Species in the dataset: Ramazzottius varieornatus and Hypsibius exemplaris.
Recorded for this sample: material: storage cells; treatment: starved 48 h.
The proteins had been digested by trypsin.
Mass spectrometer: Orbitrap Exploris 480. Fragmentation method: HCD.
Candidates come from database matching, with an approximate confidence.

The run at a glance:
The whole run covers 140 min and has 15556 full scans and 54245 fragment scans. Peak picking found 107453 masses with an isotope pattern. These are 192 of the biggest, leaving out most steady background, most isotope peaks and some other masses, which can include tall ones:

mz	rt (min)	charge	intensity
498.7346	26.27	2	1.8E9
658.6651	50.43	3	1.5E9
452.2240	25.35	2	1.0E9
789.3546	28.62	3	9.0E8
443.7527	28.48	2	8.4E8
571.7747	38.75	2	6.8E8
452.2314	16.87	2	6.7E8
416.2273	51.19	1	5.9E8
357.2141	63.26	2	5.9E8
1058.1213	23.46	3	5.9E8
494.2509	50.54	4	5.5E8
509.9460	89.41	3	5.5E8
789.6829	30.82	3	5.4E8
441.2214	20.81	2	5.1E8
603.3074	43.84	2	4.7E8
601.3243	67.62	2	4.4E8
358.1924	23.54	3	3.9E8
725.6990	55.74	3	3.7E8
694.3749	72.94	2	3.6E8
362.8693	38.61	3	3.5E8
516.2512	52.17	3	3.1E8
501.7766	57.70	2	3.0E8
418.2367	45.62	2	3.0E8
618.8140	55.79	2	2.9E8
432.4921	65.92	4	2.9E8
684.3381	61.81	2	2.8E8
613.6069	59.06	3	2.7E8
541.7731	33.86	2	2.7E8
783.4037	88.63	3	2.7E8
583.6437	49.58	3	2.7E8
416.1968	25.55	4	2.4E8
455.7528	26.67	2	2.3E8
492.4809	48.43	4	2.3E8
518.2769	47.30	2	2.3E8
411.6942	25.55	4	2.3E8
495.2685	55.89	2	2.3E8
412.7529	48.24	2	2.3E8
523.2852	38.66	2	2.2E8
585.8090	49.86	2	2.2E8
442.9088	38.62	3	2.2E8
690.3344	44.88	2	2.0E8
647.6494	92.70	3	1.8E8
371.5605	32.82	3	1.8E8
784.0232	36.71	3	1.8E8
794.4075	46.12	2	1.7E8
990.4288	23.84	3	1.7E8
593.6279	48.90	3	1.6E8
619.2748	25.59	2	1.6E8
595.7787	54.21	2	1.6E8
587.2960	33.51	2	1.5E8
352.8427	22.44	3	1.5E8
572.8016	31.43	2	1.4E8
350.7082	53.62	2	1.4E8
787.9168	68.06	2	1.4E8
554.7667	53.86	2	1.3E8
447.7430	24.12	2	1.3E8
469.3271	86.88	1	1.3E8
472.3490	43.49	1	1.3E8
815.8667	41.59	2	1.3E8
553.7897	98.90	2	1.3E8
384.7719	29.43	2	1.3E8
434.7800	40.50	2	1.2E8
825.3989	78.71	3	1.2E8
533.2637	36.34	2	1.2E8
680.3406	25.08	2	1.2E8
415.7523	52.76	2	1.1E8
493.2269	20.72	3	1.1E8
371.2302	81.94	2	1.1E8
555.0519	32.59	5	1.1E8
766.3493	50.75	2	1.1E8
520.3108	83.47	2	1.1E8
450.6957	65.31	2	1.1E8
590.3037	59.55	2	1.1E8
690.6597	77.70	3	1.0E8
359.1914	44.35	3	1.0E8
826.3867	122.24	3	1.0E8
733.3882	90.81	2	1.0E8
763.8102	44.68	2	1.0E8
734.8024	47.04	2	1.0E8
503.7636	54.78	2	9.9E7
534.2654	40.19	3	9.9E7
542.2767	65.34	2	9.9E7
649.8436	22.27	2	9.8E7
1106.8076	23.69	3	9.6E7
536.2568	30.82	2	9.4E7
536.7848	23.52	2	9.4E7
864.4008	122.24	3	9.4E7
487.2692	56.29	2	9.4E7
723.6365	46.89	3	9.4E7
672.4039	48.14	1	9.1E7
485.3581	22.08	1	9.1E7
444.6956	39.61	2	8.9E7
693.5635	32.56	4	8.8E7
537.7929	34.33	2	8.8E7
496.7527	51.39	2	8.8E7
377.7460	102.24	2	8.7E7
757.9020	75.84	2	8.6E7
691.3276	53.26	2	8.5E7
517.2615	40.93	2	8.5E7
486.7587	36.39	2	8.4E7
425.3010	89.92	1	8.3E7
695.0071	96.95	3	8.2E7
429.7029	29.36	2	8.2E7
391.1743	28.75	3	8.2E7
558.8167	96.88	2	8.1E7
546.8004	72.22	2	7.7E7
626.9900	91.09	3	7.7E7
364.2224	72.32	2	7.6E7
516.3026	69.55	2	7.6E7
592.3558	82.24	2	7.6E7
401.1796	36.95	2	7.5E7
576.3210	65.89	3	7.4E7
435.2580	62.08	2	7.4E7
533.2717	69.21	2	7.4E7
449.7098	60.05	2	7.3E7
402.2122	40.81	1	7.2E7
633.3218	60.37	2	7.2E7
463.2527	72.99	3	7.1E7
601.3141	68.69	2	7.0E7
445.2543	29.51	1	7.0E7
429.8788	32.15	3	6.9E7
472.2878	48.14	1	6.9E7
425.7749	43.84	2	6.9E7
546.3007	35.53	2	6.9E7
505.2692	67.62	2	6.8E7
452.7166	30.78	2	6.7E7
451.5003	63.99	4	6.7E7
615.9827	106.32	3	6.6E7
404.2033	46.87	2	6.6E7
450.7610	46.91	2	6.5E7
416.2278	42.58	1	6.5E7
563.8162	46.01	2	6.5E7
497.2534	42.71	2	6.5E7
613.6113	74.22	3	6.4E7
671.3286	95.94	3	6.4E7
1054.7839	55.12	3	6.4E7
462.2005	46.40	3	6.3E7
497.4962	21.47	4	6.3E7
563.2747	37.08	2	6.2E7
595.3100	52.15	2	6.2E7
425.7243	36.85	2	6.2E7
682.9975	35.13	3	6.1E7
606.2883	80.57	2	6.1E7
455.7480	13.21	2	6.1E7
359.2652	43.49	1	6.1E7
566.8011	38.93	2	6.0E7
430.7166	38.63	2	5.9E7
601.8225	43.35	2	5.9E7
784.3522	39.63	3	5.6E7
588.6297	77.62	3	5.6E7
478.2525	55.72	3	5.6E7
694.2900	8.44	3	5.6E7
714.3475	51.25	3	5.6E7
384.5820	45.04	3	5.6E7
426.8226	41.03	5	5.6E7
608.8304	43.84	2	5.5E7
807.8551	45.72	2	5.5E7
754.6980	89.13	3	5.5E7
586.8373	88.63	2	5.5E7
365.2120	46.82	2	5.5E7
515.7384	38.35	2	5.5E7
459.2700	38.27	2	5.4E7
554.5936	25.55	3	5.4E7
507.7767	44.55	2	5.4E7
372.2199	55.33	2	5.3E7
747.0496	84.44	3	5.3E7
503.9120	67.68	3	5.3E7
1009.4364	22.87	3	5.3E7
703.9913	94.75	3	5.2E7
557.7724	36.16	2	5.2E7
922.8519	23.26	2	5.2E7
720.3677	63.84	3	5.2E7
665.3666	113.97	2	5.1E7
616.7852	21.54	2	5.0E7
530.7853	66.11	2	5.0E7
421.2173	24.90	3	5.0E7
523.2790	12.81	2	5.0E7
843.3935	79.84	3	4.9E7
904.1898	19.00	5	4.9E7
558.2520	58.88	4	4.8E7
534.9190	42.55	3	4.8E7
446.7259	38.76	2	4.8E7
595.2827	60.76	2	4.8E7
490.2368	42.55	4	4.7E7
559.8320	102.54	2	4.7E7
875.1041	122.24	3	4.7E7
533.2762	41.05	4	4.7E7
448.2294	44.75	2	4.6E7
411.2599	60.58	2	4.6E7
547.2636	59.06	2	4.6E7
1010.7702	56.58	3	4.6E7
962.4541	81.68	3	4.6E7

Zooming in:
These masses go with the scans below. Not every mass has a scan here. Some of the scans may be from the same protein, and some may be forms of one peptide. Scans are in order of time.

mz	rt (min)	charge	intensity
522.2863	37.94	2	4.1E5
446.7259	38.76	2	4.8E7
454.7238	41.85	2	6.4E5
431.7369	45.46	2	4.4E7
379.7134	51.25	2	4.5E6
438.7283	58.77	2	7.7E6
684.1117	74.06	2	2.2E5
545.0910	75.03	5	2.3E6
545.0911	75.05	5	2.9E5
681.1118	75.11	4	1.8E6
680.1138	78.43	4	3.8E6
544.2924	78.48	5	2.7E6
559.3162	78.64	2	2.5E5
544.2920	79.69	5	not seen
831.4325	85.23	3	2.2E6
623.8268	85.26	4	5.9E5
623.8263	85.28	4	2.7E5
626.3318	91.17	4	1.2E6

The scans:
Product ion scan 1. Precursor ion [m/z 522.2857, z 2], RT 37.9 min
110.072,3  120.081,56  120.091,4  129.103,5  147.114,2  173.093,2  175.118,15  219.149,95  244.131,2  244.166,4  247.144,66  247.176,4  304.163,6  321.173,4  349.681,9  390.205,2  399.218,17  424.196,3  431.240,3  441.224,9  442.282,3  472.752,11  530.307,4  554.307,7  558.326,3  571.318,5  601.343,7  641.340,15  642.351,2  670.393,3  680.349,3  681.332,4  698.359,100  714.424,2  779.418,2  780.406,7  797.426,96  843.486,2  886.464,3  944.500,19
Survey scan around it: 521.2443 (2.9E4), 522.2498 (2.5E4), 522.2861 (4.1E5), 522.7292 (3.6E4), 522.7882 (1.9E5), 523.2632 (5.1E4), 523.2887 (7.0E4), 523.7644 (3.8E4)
Possible sequences:
#1 VFVGSLHER (99%)
Source protein: Vitellogenin (RvY_01073-1, A0A1D1UL42)
Peak identities: y(1) at 175.118; y(2) at 304.163; y(3) at 441.224; y(4) at 554.307; y(5) at 641.340; y(5)++ at 321.173; y(6) at 698.359; y(6)++ at 349.681; y(7) at 797.426; y(7)++ at 399.218; y(8) at 944.500; y(8)++ at 472.752; b(2) at 247.144; y(3)-NH3 at 424.196; y(6)-H2O at 680.349; y(6)-NH3 at 681.332; y(7)-H2O at 779.418; y(7)-NH3 at 780.406; a(2) at 219.149; int. VGS at 244.131; imm. H at 110.072; imm. F at 120.081

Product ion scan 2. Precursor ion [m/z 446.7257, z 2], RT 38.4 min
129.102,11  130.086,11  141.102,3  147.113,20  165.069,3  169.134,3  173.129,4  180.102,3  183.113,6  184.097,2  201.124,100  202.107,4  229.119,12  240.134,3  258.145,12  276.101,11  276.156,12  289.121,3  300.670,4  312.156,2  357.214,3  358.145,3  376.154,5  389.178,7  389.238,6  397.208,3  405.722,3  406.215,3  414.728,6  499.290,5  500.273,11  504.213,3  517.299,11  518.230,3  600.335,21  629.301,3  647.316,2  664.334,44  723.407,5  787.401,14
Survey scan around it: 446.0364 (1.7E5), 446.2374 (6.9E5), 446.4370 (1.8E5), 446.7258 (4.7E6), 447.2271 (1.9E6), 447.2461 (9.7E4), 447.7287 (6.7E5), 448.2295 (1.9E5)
Possible sequences:
#1 DLM[+15.9949]QIEK (99%)
Source protein: Vitellogenin (RvY_01073-1, A0A1D1UL42)
Peak identities: y(1) at 147.113; y(2) at 276.156; y(3) at 389.238; y(4) at 517.299; y(5) at 664.334; b(2) at 229.119; b(3) at 376.154; b(4) at 504.213; y(1)-H2O at 129.102; y(1)-NH3 at 130.086; y(2)-H2O at 258.145; y(4)-H2O at 499.290; y(4)-NH3 at 500.273; y(5)-CH4SO at 600.335; b(3)-CH4SO at 312.156; b(3)-H2O at 358.145; a(2) at 201.124; parent-CH4SO++ at 414.728; int. M[+15.9949]Q at 276.101; int. M[+15.9949]QIE at 518.230

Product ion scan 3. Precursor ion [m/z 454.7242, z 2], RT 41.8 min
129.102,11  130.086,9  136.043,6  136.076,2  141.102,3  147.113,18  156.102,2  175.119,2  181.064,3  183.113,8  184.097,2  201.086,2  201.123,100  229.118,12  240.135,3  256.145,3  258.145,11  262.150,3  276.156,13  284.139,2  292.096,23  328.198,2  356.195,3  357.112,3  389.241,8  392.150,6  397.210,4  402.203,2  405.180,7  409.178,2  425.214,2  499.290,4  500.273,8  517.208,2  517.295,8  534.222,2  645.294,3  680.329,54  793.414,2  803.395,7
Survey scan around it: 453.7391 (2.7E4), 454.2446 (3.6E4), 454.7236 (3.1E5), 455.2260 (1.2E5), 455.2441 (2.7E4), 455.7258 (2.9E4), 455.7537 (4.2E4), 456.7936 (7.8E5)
Relative to scan 2, the neutral mass is about 16.00 Da heavier. Recurring here: scan 2's b(2), y(1), y(2), y(3) and y(4). Shifted by that mass: that scan's b(3) to 392.150, y(5) to 680.329.
Possible sequences:
#1 DLM[+31.9898]QIEK (90%)
Source protein: Vitellogenin (RvY_01073-1, A0A1D1UL42)
Peak identities: y(1) at 147.113; y(2) at 276.156; y(3) at 389.241; y(4) at 517.295; y(5) at 680.329; y(6) at 793.414; y(6)++ at 397.210; b(2) at 229.118; b(3) at 392.150; y(1)-H2O at 129.102; y(1)-NH3 at 130.086; y(2)-H2O at 258.145; y(4)-H2O at 499.290; y(4)-NH3 at 500.273; a(2) at 201.123; int. M[+31.9898]Q at 292.096; int. LM[+31.9898]Q at 405.180; int. M[+31.9898]QIE at 534.222

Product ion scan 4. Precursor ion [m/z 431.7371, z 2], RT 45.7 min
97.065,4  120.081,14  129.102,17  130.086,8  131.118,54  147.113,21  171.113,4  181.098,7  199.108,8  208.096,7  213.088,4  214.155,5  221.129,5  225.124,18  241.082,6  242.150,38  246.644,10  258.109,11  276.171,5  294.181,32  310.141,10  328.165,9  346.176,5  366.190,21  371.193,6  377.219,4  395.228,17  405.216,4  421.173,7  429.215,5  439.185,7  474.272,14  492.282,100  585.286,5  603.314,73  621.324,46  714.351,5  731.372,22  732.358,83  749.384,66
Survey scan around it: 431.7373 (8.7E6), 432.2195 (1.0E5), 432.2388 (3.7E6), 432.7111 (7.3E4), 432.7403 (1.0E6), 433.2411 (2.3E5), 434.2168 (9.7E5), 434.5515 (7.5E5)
Possible sequences:
#1 IQEPTFK (99%)
Source protein: Vitellogenin (RvY_01073-1, A0A1D1UL42)
Peak identities: y(1) at 147.113; y(2) at 294.181; y(3) at 395.228; y(4) at 492.282; y(4)++ at 246.644; y(5) at 621.324; y(6) at 749.384; b(2) at 242.150; b(3) at 371.193; y(1)-H2O at 129.102; y(1)-NH3 at 130.086; y(2)-H2O at 276.171; y(3)-H2O at 377.219; y(4)-H2O at 474.272; y(5)-H2O at 603.314; y(6)-H2O at 731.372; y(6)-NH3 at 732.358; y(6)-H2O++ at 366.190; b(2)-NH3 at 225.124; a(2) at 214.155; int. PT-CO at 171.113; int. PT-H2O at 181.098; int. PT at 199.108; int. QE at 258.109; int. PTF-H2O at 328.165; int. PTF at 346.176; imm. F at 120.081

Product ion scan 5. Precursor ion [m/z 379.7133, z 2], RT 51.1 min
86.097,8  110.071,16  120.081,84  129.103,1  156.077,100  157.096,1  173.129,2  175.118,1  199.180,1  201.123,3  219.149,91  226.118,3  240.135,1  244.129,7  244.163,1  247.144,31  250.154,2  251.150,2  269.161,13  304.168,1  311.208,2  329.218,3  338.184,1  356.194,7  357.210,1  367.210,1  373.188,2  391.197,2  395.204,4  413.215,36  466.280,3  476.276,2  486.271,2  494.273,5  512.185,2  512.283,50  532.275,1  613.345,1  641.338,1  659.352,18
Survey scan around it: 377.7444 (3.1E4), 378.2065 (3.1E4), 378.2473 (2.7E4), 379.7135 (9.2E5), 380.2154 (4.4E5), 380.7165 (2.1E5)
Against scan 1, this peptide measures about 285.14 Da lighter. Recurring here: that scan's b(2). Moved by the same mass: scan 1's y(3) to 156.077 (y(1) here), y(4) to 269.161 (y(2) here), y(5) to 356.194 (y(3) here), y(6) to 413.215 (y(4) here), y(7) to 512.283 (y(5) here).
Possible sequences:
#1 VFVGSLH (99%)
Source protein: Vitellogenin (RvY_01073-1, A0A1D1UL42)
Peak identities: y(1) at 156.077; y(2) at 269.161; y(3) at 356.194; y(4) at 413.215; y(5) at 512.283; y(6) at 659.352; b(2) at 247.144; y(2)-H2O at 251.150; y(3)-H2O at 338.184; y(4)-H2O at 395.204; y(5)-H2O at 494.273; y(6)-H2O at 641.338; a(2) at 219.149; int. VG-CO at 129.103; int. VG at 157.096; int. SL-CO at 173.129; int. SL at 201.123; int. VGS-H2O at 226.118; int. VGS at 244.129; int. FVG at 304.168; int. FVGS at 391.197; imm. L/I at 86.097; imm. H at 110.071; imm. F at 120.081

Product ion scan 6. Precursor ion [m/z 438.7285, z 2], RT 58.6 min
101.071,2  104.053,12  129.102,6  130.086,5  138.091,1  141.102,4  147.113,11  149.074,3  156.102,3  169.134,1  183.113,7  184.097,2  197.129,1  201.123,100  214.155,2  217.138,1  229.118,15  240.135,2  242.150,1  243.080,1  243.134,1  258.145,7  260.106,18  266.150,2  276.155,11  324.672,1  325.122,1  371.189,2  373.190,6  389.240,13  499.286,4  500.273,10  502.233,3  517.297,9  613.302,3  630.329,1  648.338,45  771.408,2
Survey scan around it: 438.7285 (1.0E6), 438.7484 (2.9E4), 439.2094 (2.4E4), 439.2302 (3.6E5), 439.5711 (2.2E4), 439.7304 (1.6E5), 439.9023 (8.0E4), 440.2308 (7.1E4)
Compared with scan 2, the neutral mass is about 15.99 Da lighter. Recurring here: that scan's b(2), y(1), y(2), y(3) and y(4). Moved by the same mass: that scan's y(5) to 648.338.
Possible sequences:
#1 DLMQIEK (99%)
Source protein: Vitellogenin (RvY_01073-1, A0A1D1UL42)
Peak identities: y(1) at 147.113; y(2) at 276.155; y(3) at 389.240; y(4) at 517.297; y(5) at 648.338; y(5)++ at 324.672; b(2) at 229.118; y(1)-H2O at 129.102; y(1)-NH3 at 130.086; y(2)-H2O at 258.145; y(4)-H2O at 499.286; y(4)-NH3 at 500.273; y(5)-H2O at 630.329; a(2) at 201.123; int. QI-CO at 214.155; int. QI at 242.150; int. IE at 243.134; int. MQ at 260.106; int. QIE at 371.189; int. LMQ at 373.190; int. MQIE at 502.233; imm. Q at 101.071; imm. M at 104.053

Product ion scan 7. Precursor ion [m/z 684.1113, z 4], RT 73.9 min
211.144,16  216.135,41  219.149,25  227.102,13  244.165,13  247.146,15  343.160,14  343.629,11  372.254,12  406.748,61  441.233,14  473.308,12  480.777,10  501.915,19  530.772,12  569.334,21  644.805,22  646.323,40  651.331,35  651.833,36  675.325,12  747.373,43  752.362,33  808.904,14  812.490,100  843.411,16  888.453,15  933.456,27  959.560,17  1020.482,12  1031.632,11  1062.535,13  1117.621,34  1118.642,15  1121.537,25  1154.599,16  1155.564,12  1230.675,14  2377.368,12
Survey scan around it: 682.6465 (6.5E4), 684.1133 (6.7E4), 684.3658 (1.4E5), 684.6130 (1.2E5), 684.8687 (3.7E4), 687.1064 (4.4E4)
Possible sequences:
#1 SKPLPSPHAEQEW[+15.9949]ISAFPEITKPK (35%)
Source protein: Vitellogenin (RvY_01073-1, A0A1D1UL42), if the peptide is right
Peak identities: y(2) at 244.165; y(3) at 372.254; y(4) at 473.308; y(7) at 812.490; y(7)++ at 406.748; y(8) at 959.560; y(10) at 1117.621; y(18)++ at 1062.535; y(20)++ at 1154.599; b(2) at 216.135; b(12)++ at 651.331; b(13)++ at 752.362; b(13)+++ at 501.915; b(14)++ at 808.904; b(11)-NH3 at 1155.564; b(15)-H2O++ at 843.411; int. PL at 211.144; int. PE at 227.102; int. PEIT at 441.233; int. PEITK at 569.334; b(12)++ 13C at 651.833

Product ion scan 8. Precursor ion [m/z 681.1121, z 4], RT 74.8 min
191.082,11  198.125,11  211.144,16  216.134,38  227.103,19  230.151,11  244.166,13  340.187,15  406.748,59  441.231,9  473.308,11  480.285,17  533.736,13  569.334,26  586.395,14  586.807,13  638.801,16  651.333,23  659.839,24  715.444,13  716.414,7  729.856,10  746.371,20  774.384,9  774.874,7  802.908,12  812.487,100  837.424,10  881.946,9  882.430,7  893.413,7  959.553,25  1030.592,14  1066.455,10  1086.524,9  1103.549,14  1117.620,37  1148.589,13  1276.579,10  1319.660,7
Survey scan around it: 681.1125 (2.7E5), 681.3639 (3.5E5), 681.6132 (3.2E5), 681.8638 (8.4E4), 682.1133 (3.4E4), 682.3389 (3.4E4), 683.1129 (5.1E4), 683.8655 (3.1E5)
Possible sequences:
#1 SKPLPSPHAEQEW[+3.9949]ISAFPEITKPK (90%)
Source protein: Vitellogenin (RvY_01073-1, A0A1D1UL42)
Peak identities: y(2) at 244.166; y(4) at 473.308; y(5) at 586.395; y(6) at 715.444; y(7) at 812.487; y(7)++ at 406.748; y(8) at 959.553; y(8)++ at 480.285; y(9) at 1030.592; y(10) at 1117.620; y(20)++ at 1148.589; b(2) at 216.134; b(11)++ at 586.807; b(12)++ at 651.333; b(13)++ at 746.371; b(14)++ at 802.908; b(16)++ at 881.946; b(2)-H2O at 198.125; b(15)-H2O++ at 837.424; int. PL at 211.144; int. PE at 227.103; int. TK at 230.151; int. PEI at 340.187; int. PEITK at 569.334

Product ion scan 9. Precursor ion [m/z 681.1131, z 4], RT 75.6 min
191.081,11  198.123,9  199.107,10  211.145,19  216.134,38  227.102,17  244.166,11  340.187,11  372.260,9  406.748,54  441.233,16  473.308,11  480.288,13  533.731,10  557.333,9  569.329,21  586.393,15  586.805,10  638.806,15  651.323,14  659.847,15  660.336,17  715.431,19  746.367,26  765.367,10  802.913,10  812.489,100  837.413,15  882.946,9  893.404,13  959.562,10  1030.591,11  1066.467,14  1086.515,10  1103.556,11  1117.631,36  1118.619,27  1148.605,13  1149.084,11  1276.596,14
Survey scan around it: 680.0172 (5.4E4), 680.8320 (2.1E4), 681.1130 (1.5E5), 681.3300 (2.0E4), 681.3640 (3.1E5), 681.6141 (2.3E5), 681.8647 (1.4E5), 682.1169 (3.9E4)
Same precursor as scan 8. Shared peaks include that scan's y(6), y(7), y(7)++, y(8), y(8)++, y(9), y(10) and y(20)++.
Possible sequences:
#1 SKPLPSPHAEQEW[+3.9949]ISAFPEITKPK (90%)
Source protein: Vitellogenin (RvY_01073-1, A0A1D1UL42)
Peak identities: y(2) at 244.166; y(3) at 372.260; y(4) at 473.308; y(5) at 586.393; y(6) at 715.431; y(7) at 812.489; y(7)++ at 406.748; y(8) at 959.562; y(8)++ at 480.288; y(9) at 1030.591; y(10) at 1117.631; y(20)++ at 1148.605; b(2) at 216.134; b(11)++ at 586.805; b(12)++ at 651.323; b(13)++ at 746.367; b(14)++ at 802.913; b(2)-H2O at 198.123; b(2)-NH3 at 199.107; b(15)-H2O++ at 837.413; int. PL at 211.145; int. PE at 227.102; int. PEI at 340.187; int. PEIT at 441.233; int. PEITK at 569.329

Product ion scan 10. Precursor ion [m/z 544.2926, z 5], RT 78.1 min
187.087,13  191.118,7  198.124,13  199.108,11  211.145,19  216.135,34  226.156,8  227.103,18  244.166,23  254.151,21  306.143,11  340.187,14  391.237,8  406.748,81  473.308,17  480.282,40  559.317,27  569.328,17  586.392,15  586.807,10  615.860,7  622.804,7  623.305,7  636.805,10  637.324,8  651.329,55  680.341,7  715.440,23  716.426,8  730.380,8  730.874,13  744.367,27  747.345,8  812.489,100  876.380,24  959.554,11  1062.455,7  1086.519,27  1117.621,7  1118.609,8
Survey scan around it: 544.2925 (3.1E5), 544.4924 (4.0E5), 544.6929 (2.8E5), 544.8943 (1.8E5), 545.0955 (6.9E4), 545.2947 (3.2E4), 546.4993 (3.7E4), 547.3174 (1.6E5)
Against scan 8, this peptide measures about 3.99 Da lighter. The peaks in common include scan 8's y(4), y(5), y(6), y(7), y(7)++, y(8), y(8)++ and y(10). Moved by the same mass, divided by the ion's charge: scan 8's b(13)++ to 744.367.
Possible sequences:
#1 SKPLPSPHAEQEWISAFPEITKPK (90%)
Source protein: Vitellogenin (RvY_01073-1, A0A1D1UL42)
Peak identities: y(2) at 244.166; y(4) at 473.308; y(5) at 586.392; y(6) at 715.440; y(7) at 812.489; y(7)++ at 406.748; y(8) at 959.554; y(8)++ at 480.282; y(10) at 1117.621; y(10)++ at 559.317; y(11)++ at 615.860; b(2) at 216.135; b(11)++ at 586.807; b(12)++ at 651.329; b(13)++ at 744.367; y(2)-H2O at 226.156; b(2)-H2O at 198.124; b(2)-NH3 at 199.108; int. PL at 211.145; int. PE at 227.103; int. SAF at 306.143; int. PEI at 340.187; int. PEITK at 569.328

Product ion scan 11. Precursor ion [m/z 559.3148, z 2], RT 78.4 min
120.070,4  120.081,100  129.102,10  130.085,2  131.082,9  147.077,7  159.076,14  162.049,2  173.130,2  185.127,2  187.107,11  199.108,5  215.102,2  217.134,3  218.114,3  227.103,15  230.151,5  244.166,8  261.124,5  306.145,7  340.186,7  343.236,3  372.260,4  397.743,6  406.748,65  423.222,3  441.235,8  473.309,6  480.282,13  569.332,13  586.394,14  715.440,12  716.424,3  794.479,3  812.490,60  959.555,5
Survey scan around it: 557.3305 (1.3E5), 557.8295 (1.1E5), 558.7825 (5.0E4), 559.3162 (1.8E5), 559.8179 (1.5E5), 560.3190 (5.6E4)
Against scan 10, the neutral mass is about 1599.81 Da lighter. The peaks in common include that scan's y(2), y(4), y(5), y(6), y(7), y(7)++, y(8) and y(8)++.
Possible sequences:
#1 SAFPEITKPK (99%)
Source protein: Vitellogenin (RvY_01073-1, A0A1D1UL42)
Peak identities: y(2) at 244.166; y(3) at 372.260; y(4) at 473.309; y(5) at 586.394; y(6) at 715.440; y(7) at 812.490; y(7)++ at 406.748; y(8) at 959.555; y(8)++ at 480.282; b(2) at 159.076; b(3) at 306.145; y(1)-H2O at 129.102; y(1)-NH3 at 130.085; y(7)-H2O at 794.479; y(7)-H2O++ at 397.743; a(2) at 131.082; int. PE-CO at 199.108; int. PE at 227.103; int. TK at 230.151; int. PEI at 340.186; int. ITK at 343.236; int. PEIT at 441.235; int. PEITK at 569.332; imm. F at 120.081

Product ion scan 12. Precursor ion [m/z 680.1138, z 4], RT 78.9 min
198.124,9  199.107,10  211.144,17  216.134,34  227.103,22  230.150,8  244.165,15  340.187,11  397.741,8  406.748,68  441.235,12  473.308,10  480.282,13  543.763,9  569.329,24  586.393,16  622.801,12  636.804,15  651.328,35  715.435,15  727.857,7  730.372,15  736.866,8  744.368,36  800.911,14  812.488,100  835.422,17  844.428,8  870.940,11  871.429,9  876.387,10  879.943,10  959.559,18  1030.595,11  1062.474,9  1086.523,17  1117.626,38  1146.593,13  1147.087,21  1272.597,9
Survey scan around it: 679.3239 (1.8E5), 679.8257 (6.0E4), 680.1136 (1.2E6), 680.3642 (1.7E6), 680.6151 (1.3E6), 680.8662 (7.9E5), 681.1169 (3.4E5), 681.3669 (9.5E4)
The same neutral mass as scan 10, at another charge. Recurring here: that scan's y(4), y(5), y(6), y(7), y(7)++, y(8), y(8)++ and y(10).
Possible sequences:
#1 SKPLPSPHAEQEWISAFPEITKPK (99%)
Source protein: Vitellogenin (RvY_01073-1, A0A1D1UL42)
Peak identities: y(2) at 244.165; y(4) at 473.308; y(5) at 586.393; y(6) at 715.435; y(7) at 812.488; y(7)++ at 406.748; y(8) at 959.559; y(8)++ at 480.282; y(9) at 1030.595; y(10) at 1117.626; y(20)++ at 1146.593; b(2) at 216.134; b(12)++ at 651.328; b(13)++ at 744.368; b(14)++ at 800.911; b(15)++ at 844.428; b(16)++ at 879.943; y(7)-H2O++ at 397.741; b(2)-H2O at 198.124; b(2)-NH3 at 199.107; b(15)-H2O++ at 835.422; b(16)-H2O++ at 870.940; b(16)-NH3++ at 871.429; int. PL at 211.144; int. PE at 227.103; int. TK at 230.150; int. PEI at 340.187; int. PEIT at 441.235; int. PEITK at 569.329; y(20)++ 13C at 1147.087

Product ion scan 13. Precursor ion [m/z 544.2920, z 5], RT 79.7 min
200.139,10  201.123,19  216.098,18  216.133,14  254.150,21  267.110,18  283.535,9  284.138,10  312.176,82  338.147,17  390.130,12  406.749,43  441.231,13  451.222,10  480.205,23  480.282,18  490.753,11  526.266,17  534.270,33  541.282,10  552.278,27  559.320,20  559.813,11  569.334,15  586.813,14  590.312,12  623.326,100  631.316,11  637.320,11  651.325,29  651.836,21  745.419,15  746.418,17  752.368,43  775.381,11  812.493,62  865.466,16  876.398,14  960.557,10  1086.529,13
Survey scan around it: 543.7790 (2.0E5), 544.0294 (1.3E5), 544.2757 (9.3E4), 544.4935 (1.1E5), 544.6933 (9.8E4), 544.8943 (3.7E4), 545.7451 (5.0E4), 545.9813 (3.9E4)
Same neutral mass as scan 12, in a different charge state. The peaks in common include scan 12's b(2), b(12)++, y(7), y(7)++ and y(8)++.
Possible sequences:
#1 SKPLPSPHAEQEWISAFPEITKPK (90%)
Source protein: Vitellogenin (RvY_01073-1, A0A1D1UL42)
Peak identities: y(7) at 812.493; y(7)++ at 406.749; y(8)++ at 480.282; y(10)++ at 559.320; b(2) at 216.133; b(11)++ at 586.813; b(12)++ at 651.325; b(14)+++ at 534.270; int. HAE at 338.147; int. PEITK at 569.334

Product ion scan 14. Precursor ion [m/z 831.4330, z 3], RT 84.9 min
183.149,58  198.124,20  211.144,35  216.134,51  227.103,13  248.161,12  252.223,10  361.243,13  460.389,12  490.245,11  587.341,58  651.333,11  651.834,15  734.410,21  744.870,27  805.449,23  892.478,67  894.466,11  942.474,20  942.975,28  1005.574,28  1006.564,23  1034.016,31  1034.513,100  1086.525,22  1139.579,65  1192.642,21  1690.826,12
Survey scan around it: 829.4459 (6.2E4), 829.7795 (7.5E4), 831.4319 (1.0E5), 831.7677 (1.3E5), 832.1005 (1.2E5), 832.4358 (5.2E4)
Compared with scan 13, this peptide measures about 225.15 Da lighter. The peaks in common include that scan's b(2) and b(12)++. Shifted by that mass: scan 13's y(7) to 587.341 (y(5) here).
Possible sequences:
#1 SKPLPSPHAEQEWISAFPEITK (90%)
Source protein: Vitellogenin (RvY_01073-1, A0A1D1UL42)
Peak identities: y(2) at 248.161; y(3) at 361.243; y(5) at 587.341; y(6) at 734.410; y(7) at 805.449; y(8) at 892.478; y(9) at 1005.574; y(18)++ at 1034.016; b(2) at 216.134; b(12)++ at 651.333; y(11)-H2O++ at 651.834; b(2)-H2O at 198.124; int. PL-CO at 183.149; int. PL at 211.144; int. PE at 227.103; int. PSPHA at 490.245

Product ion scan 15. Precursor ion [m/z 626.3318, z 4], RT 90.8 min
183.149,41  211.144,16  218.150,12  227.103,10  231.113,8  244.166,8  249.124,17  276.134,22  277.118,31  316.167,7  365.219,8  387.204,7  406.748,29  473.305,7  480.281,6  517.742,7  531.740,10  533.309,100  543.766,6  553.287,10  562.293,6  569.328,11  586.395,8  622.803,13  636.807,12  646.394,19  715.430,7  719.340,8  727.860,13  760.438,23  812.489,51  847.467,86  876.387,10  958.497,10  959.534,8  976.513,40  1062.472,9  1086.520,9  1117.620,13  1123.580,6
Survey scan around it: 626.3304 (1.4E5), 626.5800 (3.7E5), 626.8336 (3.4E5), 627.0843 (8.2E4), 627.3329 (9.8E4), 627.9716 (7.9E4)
Relative to scan 13, the neutral mass is about 215.13 Da lighter. The peaks in common include that scan's y(7), y(7)++ and y(8)++. Shifted by that mass, divided by the ion's charge: scan 13's b(12)++ to 543.766 (b(10)++ here).
Possible sequences:
#1 PLPSPHAEQEWISAFPEITKPK (90%)
Source protein: Vitellogenin (RvY_01073-1, A0A1D1UL42)
Peak identities: y(2) at 244.166; y(4) at 473.305; y(5) at 586.395; y(6) at 715.430; y(7) at 812.489; y(7)++ at 406.748; y(8)++ at 480.281; y(10) at 1117.620; b(2) at 211.144; b(10) at 1086.520; b(10)++ at 543.766; b(11)++ at 636.807; b(13)-H2O++ at 727.860; a(2) at 183.149; int. AFP at 316.167; int. WIS at 387.204; int. PEITK at 569.328

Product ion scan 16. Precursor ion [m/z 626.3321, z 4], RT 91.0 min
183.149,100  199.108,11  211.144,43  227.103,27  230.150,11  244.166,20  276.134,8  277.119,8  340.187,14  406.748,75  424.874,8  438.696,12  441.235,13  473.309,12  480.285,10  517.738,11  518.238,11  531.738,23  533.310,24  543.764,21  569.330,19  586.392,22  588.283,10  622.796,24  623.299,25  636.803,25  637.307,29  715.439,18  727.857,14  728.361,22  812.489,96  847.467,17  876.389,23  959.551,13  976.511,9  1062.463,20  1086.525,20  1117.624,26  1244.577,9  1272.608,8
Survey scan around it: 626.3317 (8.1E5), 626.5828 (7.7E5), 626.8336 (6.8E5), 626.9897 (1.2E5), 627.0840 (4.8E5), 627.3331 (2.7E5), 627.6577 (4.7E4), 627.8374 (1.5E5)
Same precursor as scan 15 and at about the same time. Shared peaks include scan 15's y(2), y(4), y(5), y(6), y(7), y(7)++, y(8)++ and y(10).
Possible sequences:
#1 PLPSPHAEQEWISAFPEITKPK (90%)
Source protein: Vitellogenin (RvY_01073-1, A0A1D1UL42)
Peak identities: y(2) at 244.166; y(4) at 473.309; y(5) at 586.392; y(6) at 715.439; y(7) at 812.489; y(7)++ at 406.748; y(8) at 959.551; y(8)++ at 480.285; y(10) at 1117.624; b(2) at 211.144; b(10) at 1086.525; b(10)++ at 543.764; b(11) at 1272.608; b(11)++ at 636.803; b(13)-H2O++ at 727.857; a(2) at 183.149; int. PE-CO at 199.108; int. PE at 227.103; int. TK at 230.150; int. PEI at 340.187; int. PEIT at 441.235; int. PEITK at 569.330; b(11)++ 13C at 637.307; b(13)-H2O++ 13C at 728.361

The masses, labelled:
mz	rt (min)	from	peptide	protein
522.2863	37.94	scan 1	VFVGSLHER	Vitellogenin (A0A1D1UL42)
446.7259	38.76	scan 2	DLM[+15.9949]QIEK	Vitellogenin (A0A1D1UL42)
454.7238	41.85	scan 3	DLM[+31.9898]QIEK	Vitellogenin (A0A1D1UL42)
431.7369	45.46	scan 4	IQEPTFK	Vitellogenin (A0A1D1UL42)
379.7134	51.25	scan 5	VFVGSLH	Vitellogenin (A0A1D1UL42)
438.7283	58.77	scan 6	DLMQIEK	Vitellogenin (A0A1D1UL42)
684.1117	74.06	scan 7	SKPLPSPHAEQEW[+15.9949]ISAFPEITKPK (only a guess)	Vitellogenin (A0A1D1UL42), if the peptide is right
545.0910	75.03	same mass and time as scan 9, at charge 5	SKPLPSPHAEQEW[+3.9949]ISAFPEITKPK	Vitellogenin (A0A1D1UL42)
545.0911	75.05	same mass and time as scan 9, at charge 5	SKPLPSPHAEQEW[+3.9949]ISAFPEITKPK	Vitellogenin (A0A1D1UL42)
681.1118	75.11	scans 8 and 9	SKPLPSPHAEQEW[+3.9949]ISAFPEITKPK	Vitellogenin (A0A1D1UL42)
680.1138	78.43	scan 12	SKPLPSPHAEQEWISAFPEITKPK	Vitellogenin (A0A1D1UL42)
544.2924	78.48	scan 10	SKPLPSPHAEQEWISAFPEITKPK	Vitellogenin (A0A1D1UL42)
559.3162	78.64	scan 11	SAFPEITKPK	Vitellogenin (A0A1D1UL42)
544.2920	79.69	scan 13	SKPLPSPHAEQEWISAFPEITKPK	Vitellogenin (A0A1D1UL42)
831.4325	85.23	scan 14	SKPLPSPHAEQEWISAFPEITK	Vitellogenin (A0A1D1UL42)
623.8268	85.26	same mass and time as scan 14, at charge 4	SKPLPSPHAEQEWISAFPEITK	Vitellogenin (A0A1D1UL42)
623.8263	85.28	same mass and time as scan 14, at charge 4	SKPLPSPHAEQEWISAFPEITK	Vitellogenin (A0A1D1UL42)
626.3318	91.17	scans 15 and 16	PLPSPHAEQEWISAFPEITKPK	Vitellogenin (A0A1D1UL42)

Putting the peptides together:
- Scans 1, 2, 3, 4, 5, 6, 8, 9, 10, 11, 12, 13, 14, 15 and 16: 8 peptides of Vitellogenin (RvY_01073-1, A0A1D1UL42). These scans cover residues 23-53 and 94-109 of its 1785 residues. Scan 7 may belong here too.